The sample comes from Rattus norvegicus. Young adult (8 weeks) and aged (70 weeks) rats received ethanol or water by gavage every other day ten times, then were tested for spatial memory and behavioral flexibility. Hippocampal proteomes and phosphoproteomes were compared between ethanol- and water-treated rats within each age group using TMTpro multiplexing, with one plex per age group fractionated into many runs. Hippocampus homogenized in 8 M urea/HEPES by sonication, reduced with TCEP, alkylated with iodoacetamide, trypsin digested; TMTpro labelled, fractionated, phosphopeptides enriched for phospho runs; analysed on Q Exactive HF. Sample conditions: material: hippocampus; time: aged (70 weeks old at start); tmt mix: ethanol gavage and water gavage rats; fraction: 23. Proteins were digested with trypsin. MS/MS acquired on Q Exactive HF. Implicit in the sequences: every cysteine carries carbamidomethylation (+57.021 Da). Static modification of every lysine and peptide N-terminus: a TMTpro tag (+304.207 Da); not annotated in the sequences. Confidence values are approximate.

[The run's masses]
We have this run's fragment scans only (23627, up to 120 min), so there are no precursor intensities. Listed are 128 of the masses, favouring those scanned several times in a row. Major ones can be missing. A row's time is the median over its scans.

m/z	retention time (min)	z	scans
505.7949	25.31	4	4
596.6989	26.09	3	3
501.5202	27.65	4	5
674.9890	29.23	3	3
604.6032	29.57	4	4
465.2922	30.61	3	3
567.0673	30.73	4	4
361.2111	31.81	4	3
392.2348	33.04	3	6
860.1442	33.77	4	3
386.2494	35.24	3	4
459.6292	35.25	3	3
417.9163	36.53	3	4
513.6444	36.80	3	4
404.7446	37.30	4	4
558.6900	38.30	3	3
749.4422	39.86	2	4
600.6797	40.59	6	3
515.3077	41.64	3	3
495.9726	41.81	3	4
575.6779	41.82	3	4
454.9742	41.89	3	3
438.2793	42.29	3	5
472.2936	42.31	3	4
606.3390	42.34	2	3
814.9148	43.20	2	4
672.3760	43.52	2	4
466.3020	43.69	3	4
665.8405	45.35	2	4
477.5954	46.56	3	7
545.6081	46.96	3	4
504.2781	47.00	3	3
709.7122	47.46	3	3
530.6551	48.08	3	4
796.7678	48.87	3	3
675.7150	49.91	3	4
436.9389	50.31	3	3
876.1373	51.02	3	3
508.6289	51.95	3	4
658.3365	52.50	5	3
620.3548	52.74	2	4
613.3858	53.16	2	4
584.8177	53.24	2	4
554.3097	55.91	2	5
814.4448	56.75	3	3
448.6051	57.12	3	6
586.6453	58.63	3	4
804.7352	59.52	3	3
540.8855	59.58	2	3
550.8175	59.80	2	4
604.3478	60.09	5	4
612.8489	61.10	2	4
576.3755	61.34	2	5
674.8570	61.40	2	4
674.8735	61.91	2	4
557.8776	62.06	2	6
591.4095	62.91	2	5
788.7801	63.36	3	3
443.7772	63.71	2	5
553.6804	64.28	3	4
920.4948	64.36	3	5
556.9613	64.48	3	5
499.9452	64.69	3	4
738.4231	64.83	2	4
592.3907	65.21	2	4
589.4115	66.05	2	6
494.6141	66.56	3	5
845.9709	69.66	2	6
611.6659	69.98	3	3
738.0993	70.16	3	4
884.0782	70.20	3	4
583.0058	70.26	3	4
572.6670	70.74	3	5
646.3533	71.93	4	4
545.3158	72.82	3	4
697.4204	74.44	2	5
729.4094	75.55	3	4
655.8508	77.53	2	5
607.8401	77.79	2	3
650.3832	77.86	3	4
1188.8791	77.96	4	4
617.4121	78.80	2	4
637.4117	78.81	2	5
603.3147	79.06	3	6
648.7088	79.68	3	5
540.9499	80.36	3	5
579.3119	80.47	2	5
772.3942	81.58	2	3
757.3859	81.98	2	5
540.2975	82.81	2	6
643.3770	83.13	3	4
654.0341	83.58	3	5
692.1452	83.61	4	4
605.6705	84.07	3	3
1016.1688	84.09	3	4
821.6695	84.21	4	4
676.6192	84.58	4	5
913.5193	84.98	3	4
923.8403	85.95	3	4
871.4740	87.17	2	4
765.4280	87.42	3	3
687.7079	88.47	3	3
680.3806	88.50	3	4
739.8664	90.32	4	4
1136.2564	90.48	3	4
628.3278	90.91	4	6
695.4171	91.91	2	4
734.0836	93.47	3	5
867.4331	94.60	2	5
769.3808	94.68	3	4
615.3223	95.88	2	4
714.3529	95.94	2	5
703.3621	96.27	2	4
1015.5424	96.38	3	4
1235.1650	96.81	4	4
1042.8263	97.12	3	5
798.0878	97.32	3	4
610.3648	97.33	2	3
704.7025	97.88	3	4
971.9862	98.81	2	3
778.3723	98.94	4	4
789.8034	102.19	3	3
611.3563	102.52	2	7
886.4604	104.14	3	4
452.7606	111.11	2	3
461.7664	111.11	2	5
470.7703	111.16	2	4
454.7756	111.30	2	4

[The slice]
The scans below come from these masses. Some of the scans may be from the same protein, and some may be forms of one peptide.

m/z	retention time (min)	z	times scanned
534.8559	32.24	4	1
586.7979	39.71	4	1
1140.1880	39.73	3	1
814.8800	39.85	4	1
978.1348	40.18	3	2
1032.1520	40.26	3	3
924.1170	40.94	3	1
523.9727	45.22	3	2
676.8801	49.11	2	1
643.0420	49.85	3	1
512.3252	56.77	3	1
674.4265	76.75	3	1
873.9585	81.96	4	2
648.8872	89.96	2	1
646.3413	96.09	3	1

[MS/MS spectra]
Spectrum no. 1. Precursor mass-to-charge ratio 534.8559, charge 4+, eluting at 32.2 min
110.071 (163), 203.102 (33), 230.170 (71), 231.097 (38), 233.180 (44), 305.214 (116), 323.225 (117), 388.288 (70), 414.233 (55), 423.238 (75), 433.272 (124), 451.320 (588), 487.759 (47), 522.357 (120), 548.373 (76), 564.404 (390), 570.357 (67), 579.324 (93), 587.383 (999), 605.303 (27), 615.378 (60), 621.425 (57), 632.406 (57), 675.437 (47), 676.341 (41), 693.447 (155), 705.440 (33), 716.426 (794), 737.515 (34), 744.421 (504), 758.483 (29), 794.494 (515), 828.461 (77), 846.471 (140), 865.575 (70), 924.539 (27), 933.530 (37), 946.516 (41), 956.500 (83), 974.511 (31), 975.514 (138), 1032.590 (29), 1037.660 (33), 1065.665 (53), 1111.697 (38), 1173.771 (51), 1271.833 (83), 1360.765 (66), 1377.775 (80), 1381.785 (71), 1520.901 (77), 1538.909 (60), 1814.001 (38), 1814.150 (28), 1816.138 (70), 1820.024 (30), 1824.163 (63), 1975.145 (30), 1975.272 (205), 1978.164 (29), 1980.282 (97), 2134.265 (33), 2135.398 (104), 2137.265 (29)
Likeliest peptide: KQPPPKPK
Posterior probability: 0.90
From: Unconventional myosin-XVI (Myo16, Q9ERC1)
Identified fragments:
305.214,tag ion
451.320,y1
548.373,y2
570.357,b5-17^2
737.515,b1
865.575,b2
1271.833,y6

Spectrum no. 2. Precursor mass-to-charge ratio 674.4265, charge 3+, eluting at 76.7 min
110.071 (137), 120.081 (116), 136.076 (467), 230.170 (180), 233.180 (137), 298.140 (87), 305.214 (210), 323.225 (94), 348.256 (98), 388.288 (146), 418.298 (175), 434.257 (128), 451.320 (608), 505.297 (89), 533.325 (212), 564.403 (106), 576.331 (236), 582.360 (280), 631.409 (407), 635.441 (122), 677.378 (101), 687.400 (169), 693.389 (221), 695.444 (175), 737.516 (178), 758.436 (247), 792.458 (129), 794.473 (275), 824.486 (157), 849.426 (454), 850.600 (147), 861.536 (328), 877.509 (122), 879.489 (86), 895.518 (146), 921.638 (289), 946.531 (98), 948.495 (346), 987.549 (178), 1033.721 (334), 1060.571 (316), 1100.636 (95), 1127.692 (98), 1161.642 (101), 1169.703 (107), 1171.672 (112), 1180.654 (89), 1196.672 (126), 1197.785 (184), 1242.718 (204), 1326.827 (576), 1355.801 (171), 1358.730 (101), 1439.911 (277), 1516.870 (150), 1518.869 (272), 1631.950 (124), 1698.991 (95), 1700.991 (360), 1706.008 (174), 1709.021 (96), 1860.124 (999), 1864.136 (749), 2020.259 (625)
Likeliest peptide: KIALYELMK
Posterior probability: 0.99
From: Cytoplasmic linker associated protein 2 (Clasp2, A0A8I5ZKF9)
Identified fragments:
136.076,immonium Y
305.214,tag ion
451.320,y1
582.360,y2
695.444,y3
737.516,b1
824.486,y4
850.600,b2
921.638,b3
987.549,y5
1100.636,y6
1171.672,y7
1197.785,b5
1326.827,b6
1439.911,b7

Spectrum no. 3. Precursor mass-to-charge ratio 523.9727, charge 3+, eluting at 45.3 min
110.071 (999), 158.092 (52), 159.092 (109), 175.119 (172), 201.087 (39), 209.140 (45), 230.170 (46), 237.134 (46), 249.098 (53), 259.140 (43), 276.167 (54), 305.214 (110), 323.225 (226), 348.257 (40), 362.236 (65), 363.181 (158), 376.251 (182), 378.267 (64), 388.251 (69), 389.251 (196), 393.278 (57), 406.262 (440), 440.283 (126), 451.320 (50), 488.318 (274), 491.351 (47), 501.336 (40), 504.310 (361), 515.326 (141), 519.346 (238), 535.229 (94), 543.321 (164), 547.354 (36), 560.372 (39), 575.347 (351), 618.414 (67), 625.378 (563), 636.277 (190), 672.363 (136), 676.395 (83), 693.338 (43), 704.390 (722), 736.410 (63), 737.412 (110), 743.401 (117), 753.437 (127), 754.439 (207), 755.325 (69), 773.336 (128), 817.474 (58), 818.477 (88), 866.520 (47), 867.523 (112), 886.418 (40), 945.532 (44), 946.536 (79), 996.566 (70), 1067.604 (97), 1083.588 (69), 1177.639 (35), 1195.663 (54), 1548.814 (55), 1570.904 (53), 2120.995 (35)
Likeliest peptide: AQAEIQHVLTR
Posterior probability: 0.99
From: Sphingomyelin phosphodiesterase 2 (Smpd2, Q9ET64)
Identified fragments:
110.071,immonium H
158.092,y1-17
175.119,y1
201.087,int(AE)
209.140,int(HV-28)
237.134,int(HV)
259.140,y2-17
276.167,y2
305.214,tag ion
348.257,a1
376.251,b1
389.251,y3
488.318,y4
504.310,b2
547.354,a3
575.347,b3
625.378,y5
676.395,a4
704.390,b4
736.410,y6-17
753.437,y6
817.474,b5
866.520,y7
945.532,b6
1177.639,y10-17

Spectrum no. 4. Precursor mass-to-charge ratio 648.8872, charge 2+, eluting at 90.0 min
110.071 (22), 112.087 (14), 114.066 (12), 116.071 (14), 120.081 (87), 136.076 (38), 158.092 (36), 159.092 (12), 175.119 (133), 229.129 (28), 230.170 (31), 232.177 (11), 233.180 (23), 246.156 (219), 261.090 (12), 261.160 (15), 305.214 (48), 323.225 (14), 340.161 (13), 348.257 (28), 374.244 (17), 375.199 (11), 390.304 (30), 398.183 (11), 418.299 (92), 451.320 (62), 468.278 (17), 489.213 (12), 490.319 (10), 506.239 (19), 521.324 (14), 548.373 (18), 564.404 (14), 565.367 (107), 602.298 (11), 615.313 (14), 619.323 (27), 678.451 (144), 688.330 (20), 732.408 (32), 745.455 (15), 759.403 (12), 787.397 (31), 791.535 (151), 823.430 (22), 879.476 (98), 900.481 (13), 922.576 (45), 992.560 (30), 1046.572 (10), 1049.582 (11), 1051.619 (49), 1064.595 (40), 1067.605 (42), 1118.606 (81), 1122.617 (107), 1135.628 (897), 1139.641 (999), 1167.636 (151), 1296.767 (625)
Likeliest peptide: LFILMEAR
Posterior probability: 0.99
From: Isoleucine--tRNA ligase, cytoplasmic (Iars1, F1LS86)
Identified fragments:
112.087,immonium R-17
120.081,immonium F
158.092,y1-17
175.119,y1
229.129,y2-17
246.156,y2
305.214,tag ion
374.244,int(FIL)
375.199,y3
390.304,a1
418.299,b1
489.213,y4-17
506.239,y4
565.367,b2
602.298,y5-17
619.323,y5
678.451,b3
732.408,y6
791.535,b4
879.476,y7
922.576,b5
1051.619,b6
1296.767,precursor

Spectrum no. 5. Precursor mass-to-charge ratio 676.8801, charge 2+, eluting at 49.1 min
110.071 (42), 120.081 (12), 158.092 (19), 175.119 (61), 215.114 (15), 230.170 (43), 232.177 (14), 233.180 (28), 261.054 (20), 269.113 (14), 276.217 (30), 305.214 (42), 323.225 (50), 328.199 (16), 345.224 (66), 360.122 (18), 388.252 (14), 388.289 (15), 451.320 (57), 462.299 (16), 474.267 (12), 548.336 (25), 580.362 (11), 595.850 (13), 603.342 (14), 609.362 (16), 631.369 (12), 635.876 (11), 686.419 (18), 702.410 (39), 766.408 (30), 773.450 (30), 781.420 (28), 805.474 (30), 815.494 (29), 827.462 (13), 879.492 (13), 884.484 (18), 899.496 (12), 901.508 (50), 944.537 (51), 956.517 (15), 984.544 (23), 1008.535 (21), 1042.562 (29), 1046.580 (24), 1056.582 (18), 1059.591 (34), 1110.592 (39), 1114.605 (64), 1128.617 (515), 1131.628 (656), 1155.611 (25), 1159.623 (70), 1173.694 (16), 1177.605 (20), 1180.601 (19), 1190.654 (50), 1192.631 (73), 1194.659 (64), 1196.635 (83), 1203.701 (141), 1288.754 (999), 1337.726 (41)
Likeliest peptide: M(ox)QSVIELGR
Posterior probability: 0.90
From: Isoleucine--tRNA ligase, cytoplasmic (Iars1, F1LS86)
Identified fragments:
158.092,y1-17
175.119,y1
215.114,y2-17
305.214,tag ion
328.199,y3-17
345.224,y3
474.267,y4
603.342,b3-64
686.419,y6
702.410,b4-64
766.408,b4
773.450,y7
815.494,b5-64
879.492,b5
884.484,y8-17
901.508,y8
944.537,b6-64
1008.535,b6

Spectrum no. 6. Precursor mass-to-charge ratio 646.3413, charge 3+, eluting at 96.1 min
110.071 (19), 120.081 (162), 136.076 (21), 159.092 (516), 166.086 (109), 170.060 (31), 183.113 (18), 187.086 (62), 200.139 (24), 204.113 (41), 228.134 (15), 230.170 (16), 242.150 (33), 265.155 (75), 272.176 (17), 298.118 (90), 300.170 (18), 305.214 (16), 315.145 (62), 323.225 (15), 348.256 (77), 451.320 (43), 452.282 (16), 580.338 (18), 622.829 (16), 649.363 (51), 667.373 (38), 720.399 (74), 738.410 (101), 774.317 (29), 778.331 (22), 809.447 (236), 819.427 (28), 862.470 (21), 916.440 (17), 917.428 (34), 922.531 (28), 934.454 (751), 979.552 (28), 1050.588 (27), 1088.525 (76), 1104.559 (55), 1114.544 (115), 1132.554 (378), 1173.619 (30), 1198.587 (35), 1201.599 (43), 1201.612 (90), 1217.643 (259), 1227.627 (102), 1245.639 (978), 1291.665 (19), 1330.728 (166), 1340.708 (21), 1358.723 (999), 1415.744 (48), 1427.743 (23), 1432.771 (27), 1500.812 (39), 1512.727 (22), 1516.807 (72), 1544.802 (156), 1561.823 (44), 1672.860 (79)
Likeliest peptide: NRDEDPTLLWQVF
Posterior probability: 0.99
From: Voltage-dependent calcium channel subunit alpha-2/delta-1 (Cacna2d1, P54290)
Identified fragments:
120.081,immonium F
159.092,immonium W
166.086,y1
200.139,int(QV-28)
228.134,int(QV)
265.155,y2
272.176,int(LW-28)
300.170,int(LW)
305.214,tag ion
315.145,int(WQ)
819.427,b4
916.440,b5-18
917.428,b5-17
934.454,b5
1104.559,a7
1114.544,b7-18
1132.554,b7
1217.643,a8
1227.627,b8-18
1245.639,b8
1330.728,a9
1340.708,b9-18
1358.723,b9
1516.807,a10
1544.802,b10
1672.860,b11

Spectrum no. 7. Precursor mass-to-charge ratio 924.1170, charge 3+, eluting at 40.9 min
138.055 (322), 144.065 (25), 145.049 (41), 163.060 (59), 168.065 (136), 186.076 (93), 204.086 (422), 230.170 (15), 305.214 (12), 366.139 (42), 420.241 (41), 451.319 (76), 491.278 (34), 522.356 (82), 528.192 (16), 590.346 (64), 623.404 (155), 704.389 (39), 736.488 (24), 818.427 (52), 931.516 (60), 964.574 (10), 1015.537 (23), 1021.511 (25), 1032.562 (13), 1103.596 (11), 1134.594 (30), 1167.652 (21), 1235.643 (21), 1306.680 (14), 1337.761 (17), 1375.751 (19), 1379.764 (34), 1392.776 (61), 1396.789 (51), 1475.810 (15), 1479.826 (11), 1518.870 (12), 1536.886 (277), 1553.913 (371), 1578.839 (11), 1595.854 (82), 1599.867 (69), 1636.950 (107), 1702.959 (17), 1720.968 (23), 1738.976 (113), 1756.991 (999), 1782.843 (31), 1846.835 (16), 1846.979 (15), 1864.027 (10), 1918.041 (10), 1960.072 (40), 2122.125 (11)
Likeliest peptide: DAVNN(HexNAc2Hex5)ITAK
Posterior probability: 0.90
From: Voltage-dependent calcium channel subunit alpha-2/delta-1 (Cacna2d1, P54290)
Identified fragments:
138.055,HexNAc fragment
144.065,HexNAc fragment
168.065,HexNAc-2H2O
186.076,HexNAc-H2O
204.086,HexNAc
305.214,tag ion
366.139,HexHexNAc
420.241,b1
451.319,y1
491.278,b2
522.356,y2
528.192,Hex2HexNAc
590.346,b3
623.404,y3
704.389,b4
736.488,y4
818.427,b5
931.516,b6
964.574,y6
1015.537,b7-17
1032.562,b7
1103.596,b8
1553.913,Y0
1756.991,Y1
1960.072,Y2
2122.125,Y3

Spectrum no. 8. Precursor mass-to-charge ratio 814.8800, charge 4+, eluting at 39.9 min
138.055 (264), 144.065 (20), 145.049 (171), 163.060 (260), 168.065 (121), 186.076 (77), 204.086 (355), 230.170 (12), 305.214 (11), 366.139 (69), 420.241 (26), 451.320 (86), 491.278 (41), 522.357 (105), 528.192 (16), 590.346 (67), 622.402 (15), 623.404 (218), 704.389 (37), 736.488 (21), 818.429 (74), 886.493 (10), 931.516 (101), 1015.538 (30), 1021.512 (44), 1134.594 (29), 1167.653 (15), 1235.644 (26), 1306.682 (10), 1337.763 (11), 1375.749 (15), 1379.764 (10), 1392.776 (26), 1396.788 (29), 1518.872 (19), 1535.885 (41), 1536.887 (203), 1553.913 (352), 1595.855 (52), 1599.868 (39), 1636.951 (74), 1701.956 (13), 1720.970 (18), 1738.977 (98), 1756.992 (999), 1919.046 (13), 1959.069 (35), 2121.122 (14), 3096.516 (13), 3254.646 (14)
Likeliest peptide: DAVNN(HexNAc2Hex8)ITAK
Posterior probability: 0.90
From: Voltage-dependent calcium channel subunit alpha-2/delta-1 (Cacna2d1, P54290)
Identified fragments:
138.055,HexNAc fragment
144.065,HexNAc fragment
168.065,HexNAc-2H2O
186.076,HexNAc-H2O
204.086,HexNAc
305.214,tag ion
366.139,HexHexNAc
420.241,b1
451.320,y1
491.278,b2
522.357,y2
528.192,Hex2HexNAc
590.346,b3
623.404,y3
704.389,b4
736.488,y4
818.429,b5
931.516,b6
1015.538,b7-17
1553.913,Y0
1756.992,Y1

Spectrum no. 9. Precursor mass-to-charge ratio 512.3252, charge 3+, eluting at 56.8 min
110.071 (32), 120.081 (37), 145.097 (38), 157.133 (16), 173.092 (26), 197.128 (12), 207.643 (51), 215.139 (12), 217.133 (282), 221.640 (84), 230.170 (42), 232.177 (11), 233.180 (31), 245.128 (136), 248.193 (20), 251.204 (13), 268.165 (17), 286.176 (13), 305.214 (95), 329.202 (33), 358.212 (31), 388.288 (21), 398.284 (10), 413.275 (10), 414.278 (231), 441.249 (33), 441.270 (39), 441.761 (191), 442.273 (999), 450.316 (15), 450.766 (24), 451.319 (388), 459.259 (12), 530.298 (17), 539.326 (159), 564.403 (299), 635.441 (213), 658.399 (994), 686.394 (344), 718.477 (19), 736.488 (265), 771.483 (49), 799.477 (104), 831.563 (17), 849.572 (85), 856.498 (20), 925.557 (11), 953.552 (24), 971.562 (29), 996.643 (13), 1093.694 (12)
Likeliest peptide: HPFLTALK
Posterior probability: 0.99
From: RAC-beta serine/threonine-protein kinase (Akt2, P47197) (or a close relative)
Identified fragments:
110.071,immonium H
120.081,immonium F
145.097,int(TA-28)
173.092,int(TA)
197.128,int(LT-18)
215.139,int(LT)
217.133,int(PF-28)
221.640,b1^2
245.128,int(PF)
268.165,int(LTA-18)
286.176,int(LTA)
305.214,tag ion
358.212,int(PFL)
414.278,a1
441.761,b5-18^2
442.273,b1
450.766,b5^2
451.319,y1
459.259,int(PFLT)
530.298,int(PFLTA)
539.326,b2
564.403,y2
635.441,y3
658.399,a3
686.394,b3
718.477,y4-18
736.488,y4
771.483,a4
799.477,b4
831.563,y5-18
849.572,y5
953.552,b6-18
971.562,b6
996.643,y6
1093.694,y7

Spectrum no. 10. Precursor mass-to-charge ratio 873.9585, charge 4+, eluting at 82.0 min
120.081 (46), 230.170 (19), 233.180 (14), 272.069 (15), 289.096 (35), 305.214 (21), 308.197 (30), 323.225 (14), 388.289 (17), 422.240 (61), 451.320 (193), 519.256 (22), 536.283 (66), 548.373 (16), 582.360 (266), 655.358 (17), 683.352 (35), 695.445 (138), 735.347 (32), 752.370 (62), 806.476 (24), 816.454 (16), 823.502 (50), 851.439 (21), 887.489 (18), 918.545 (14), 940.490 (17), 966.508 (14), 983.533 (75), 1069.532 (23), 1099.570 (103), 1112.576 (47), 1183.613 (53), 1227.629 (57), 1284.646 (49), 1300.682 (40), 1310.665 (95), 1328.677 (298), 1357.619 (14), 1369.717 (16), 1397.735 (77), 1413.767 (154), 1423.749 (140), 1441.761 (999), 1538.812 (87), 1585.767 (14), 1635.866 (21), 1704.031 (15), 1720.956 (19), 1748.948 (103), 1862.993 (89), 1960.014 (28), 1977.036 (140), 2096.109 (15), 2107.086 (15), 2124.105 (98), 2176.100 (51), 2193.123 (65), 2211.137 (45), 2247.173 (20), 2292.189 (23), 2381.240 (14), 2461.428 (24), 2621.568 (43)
Likeliest peptide: ERPEAPDQTLPPLNNFSVAECQLMK
Posterior probability: 0.99
From: RAC-beta serine/threonine-protein kinase (Akt2, P47197)
Identified fragments:
120.081,immonium F
289.096,int(CQ)
305.214,tag ion
308.197,int(LPP)
422.240,int(PPLN)
451.320,y1
536.283,int(PPLNN)
582.360,y2
683.352,int(PPLNNF)
695.445,y3
806.476,y4-17
816.454,b4
823.502,y4
887.489,b5
966.508,y5-17
983.533,y5
1099.570,b7
1112.576,y6
1183.613,y7
1227.629,b8
1300.682,a9
1310.665,b9-18
1328.677,b9
1369.717,y9
1413.767,a10
1423.749,b10-18
1441.761,b10
1538.812,b11
1635.866,b12
1720.956,a13
1748.948,b13
1862.993,b14
1960.014,b15-17
1977.036,b15
2096.109,a16
2107.086,b16-17
2124.105,b16
2193.123,b17-18
2211.137,b17
2292.189,b18-18
2381.240,b19

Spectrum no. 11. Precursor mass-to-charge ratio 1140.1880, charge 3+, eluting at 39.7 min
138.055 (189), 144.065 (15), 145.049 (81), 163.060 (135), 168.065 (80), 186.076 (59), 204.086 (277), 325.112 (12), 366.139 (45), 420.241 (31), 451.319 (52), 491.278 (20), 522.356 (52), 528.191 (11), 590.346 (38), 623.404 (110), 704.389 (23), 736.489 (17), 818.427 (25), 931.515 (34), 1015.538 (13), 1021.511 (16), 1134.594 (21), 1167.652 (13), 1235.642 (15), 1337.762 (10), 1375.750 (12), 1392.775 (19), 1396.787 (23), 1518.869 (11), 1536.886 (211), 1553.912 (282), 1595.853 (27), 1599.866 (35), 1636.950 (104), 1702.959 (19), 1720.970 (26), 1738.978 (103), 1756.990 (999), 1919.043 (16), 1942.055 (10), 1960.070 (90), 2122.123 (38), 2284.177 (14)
Likeliest peptide: DAVNN(HexNAc2Hex9)ITAK
Posterior probability: 0.90
From: Voltage-dependent calcium channel subunit alpha-2/delta-1 (Cacna2d1, P54290)
Identified fragments:
138.055,HexNAc fragment
144.065,HexNAc fragment
168.065,HexNAc-2H2O
186.076,HexNAc-H2O
204.086,HexNAc
366.139,HexHexNAc
420.241,b1
451.319,y1
491.278,b2
522.356,y2
528.191,Hex2HexNAc
590.346,b3
623.404,y3
704.389,b4
736.489,y4
818.427,b5
931.515,b6
1015.538,b7-17
1553.912,Y0
1756.990,Y1
1960.070,Y2
2122.123,Y3
2284.177,Y4

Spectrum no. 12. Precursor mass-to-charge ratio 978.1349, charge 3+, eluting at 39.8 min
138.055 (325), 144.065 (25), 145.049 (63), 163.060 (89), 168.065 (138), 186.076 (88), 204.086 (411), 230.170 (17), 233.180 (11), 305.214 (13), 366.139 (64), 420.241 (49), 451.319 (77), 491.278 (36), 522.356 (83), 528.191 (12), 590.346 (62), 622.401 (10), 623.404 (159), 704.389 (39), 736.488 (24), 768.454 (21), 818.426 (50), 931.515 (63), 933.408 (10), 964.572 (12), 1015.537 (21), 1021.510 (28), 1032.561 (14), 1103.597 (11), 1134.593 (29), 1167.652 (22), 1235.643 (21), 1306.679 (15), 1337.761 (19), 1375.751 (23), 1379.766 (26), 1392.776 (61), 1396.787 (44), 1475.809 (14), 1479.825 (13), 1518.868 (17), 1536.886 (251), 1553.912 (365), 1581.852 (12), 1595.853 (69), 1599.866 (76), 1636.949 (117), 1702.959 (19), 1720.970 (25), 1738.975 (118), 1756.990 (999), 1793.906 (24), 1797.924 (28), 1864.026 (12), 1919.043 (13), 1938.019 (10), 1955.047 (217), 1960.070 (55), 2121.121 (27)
Likeliest peptide: DAVNN(HexNAc2Hex6)ITAK
Posterior probability: 0.90
From: Voltage-dependent calcium channel subunit alpha-2/delta-1 (Cacna2d1, P54290)
Identified fragments:
138.055,HexNAc fragment
144.065,HexNAc fragment
168.065,HexNAc-2H2O
186.076,HexNAc-H2O
204.086,HexNAc
305.214,tag ion
366.139,HexHexNAc
420.241,b1
451.319,y1
491.278,b2
522.356,y2
528.191,Hex2HexNAc
590.346,b3
623.404,y3
704.389,b4
736.488,y4
818.426,b5
931.515,b6
964.572,y6
1015.537,b7-17
1032.561,b7
1103.597,b8
1553.912,Y0
1756.990,Y1
1960.070,Y2

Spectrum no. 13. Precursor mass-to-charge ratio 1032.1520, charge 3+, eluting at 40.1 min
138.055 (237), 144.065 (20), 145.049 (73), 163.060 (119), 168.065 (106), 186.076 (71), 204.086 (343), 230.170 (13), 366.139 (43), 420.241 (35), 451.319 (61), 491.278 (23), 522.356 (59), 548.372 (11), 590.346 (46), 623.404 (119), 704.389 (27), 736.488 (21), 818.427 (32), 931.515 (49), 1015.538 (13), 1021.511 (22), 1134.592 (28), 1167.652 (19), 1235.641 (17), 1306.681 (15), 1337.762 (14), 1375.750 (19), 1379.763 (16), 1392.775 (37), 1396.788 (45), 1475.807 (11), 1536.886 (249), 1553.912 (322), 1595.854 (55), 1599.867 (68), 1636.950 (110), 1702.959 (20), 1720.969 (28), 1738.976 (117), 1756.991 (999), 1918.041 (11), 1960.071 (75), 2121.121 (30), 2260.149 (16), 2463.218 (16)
Likeliest peptide: DAVNN(HexNAc2Hex7)ITAK
Posterior probability: 0.90
From: Voltage-dependent calcium channel subunit alpha-2/delta-1 (Cacna2d1, P54290)
Identified fragments:
138.055,HexNAc fragment
144.065,HexNAc fragment
168.065,HexNAc-2H2O
186.076,HexNAc-H2O
204.086,HexNAc
366.139,HexHexNAc
420.241,b1
451.319,y1
491.278,b2
522.356,y2
590.346,b3
623.404,y3
704.389,b4
736.488,y4
818.427,b5
931.515,b6
1015.538,b7-17
1553.912,Y0
1756.991,Y1
1960.071,Y2

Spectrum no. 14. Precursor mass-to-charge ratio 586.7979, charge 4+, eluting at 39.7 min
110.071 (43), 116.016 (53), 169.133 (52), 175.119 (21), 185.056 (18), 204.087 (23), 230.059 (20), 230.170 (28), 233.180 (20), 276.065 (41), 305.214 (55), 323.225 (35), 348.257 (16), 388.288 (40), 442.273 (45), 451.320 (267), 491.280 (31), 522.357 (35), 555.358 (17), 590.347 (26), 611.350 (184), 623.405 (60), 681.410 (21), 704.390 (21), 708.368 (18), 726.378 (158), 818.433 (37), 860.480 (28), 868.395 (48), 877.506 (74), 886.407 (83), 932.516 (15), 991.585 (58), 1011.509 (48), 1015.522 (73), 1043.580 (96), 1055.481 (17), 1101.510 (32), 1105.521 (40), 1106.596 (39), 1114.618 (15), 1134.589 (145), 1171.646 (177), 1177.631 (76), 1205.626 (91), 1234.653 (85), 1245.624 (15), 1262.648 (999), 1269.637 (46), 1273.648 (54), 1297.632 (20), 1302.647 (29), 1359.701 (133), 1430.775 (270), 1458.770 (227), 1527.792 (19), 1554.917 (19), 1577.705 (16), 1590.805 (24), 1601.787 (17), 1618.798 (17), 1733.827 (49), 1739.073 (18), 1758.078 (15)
Likeliest peptide: TSIRDPCAGPVCDCK
Posterior probability: 0.99
From: Voltage-dependent calcium channel subunit alpha-2/delta-1 (Cacna2d1, P54290)
Identified fragments:
276.065,int(CD)
305.214,tag ion
451.320,y1
611.350,y2
708.368,y3-18
726.378,y3
860.480,b5-17
868.395,y4-18
877.506,b5
886.407,y4
1106.596,a7
1134.589,b7
1177.631,a8
1205.626,b8
1234.653,a9
1245.624,b9-17
1262.648,b9
1359.701,b10
1430.775,a11
1458.770,b11
1590.805,a12
1601.787,b12-17
1618.798,b12
1733.827,b13

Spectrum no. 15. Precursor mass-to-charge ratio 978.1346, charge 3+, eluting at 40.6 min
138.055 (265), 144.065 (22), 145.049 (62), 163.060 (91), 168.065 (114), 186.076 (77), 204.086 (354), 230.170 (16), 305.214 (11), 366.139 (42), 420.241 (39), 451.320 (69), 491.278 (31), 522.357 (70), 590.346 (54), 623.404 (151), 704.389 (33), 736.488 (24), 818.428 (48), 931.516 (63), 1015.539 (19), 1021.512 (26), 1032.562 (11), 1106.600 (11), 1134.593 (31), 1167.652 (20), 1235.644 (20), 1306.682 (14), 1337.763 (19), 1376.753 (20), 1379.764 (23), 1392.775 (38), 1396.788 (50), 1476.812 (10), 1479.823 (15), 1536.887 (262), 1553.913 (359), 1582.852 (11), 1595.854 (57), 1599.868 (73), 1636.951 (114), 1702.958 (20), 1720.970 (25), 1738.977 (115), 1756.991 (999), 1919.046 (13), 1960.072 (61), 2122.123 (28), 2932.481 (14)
Likeliest peptide: DAVNN(HexNAc2Hex6)ITAK
Posterior probability: 0.90
From: Voltage-dependent calcium channel subunit alpha-2/delta-1 (Cacna2d1, P54290)
Identified fragments:
138.055,HexNAc fragment
144.065,HexNAc fragment
168.065,HexNAc-2H2O
186.076,HexNAc-H2O
204.086,HexNAc
305.214,tag ion
366.139,HexHexNAc
420.241,b1
451.320,y1
491.278,b2
522.357,y2
590.346,b3
623.404,y3
704.389,b4
736.488,y4
818.428,b5
931.516,b6
1015.539,b7-17
1032.562,b7
1553.913,Y0
1756.991,Y1
1960.072,Y2
2122.123,Y3

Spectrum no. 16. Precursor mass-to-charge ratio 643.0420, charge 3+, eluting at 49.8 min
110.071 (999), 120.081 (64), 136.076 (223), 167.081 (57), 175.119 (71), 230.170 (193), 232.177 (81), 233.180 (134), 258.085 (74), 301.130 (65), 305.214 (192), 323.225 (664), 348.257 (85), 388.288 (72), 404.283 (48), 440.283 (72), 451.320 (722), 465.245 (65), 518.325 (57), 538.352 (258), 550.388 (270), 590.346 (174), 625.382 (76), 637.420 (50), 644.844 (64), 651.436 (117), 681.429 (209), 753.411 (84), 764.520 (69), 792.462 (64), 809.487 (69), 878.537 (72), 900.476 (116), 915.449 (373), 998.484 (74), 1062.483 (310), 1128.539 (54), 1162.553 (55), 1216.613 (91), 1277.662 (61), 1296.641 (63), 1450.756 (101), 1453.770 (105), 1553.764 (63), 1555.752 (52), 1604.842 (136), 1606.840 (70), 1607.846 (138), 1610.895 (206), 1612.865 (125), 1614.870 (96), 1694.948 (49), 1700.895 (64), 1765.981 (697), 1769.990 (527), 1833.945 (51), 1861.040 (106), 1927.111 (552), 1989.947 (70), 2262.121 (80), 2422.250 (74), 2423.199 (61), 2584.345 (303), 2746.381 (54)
Likeliest peptide: none found

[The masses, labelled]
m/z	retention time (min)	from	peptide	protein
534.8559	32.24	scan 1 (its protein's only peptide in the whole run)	KQPPPKPK	Myo16 (rests on one peptide)
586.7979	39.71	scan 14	TSIRDPCAGPVCDCK	Cacna2d1
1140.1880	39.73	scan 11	DAVNN(HexNAc2Hex9)ITAK	Cacna2d1
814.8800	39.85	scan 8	DAVNN(HexNAc2Hex8)ITAK	Cacna2d1
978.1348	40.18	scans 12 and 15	DAVNN(HexNAc2Hex6)ITAK	Cacna2d1
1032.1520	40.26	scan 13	DAVNN(HexNAc2Hex7)ITAK	Cacna2d1
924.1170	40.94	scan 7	DAVNN(HexNAc2Hex5)ITAK	Cacna2d1
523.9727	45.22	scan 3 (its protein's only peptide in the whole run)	AQAEIQHVLTR	Smpd2 (rests on one peptide)
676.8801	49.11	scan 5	M(ox)QSVIELGR	Iars1
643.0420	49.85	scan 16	not assigned	-
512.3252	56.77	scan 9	HPFLTALK	Akt2 (or a close relative)
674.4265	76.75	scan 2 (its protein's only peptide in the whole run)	KIALYELMK	Clasp2 (rests on one peptide)
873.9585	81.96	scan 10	ERPEAPDQTLPPLNNFSVAECQLMK	Akt2
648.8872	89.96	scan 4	LFILMEAR	Iars1
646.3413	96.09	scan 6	NRDEDPTLLWQVF	Cacna2d1

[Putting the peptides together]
- Scans 4 and 5: 2 peptides of Isoleucine--tRNA ligase, cytoplasmic (Iars1, F1LS86). These scans cover residues 255-262 and 825-833 of its 1262 residues.
- Scans 6, 7, 8, 11, 12, 13, 14 and 15: 3 peptides of Voltage-dependent calcium channel subunit alpha-2/delta-1 (Cacna2d1, P54290). These scans cover residues 196-208, 319-327 and 816-830 of its 1091 residues.
- Scans 9 and 10: 2 peptides of RAC-beta serine/threonine-protein kinase (Akt2, P47197). These scans cover residues 40-64 and 209-216 of its 481 residues. 1 of the peptides could also come from a close relative.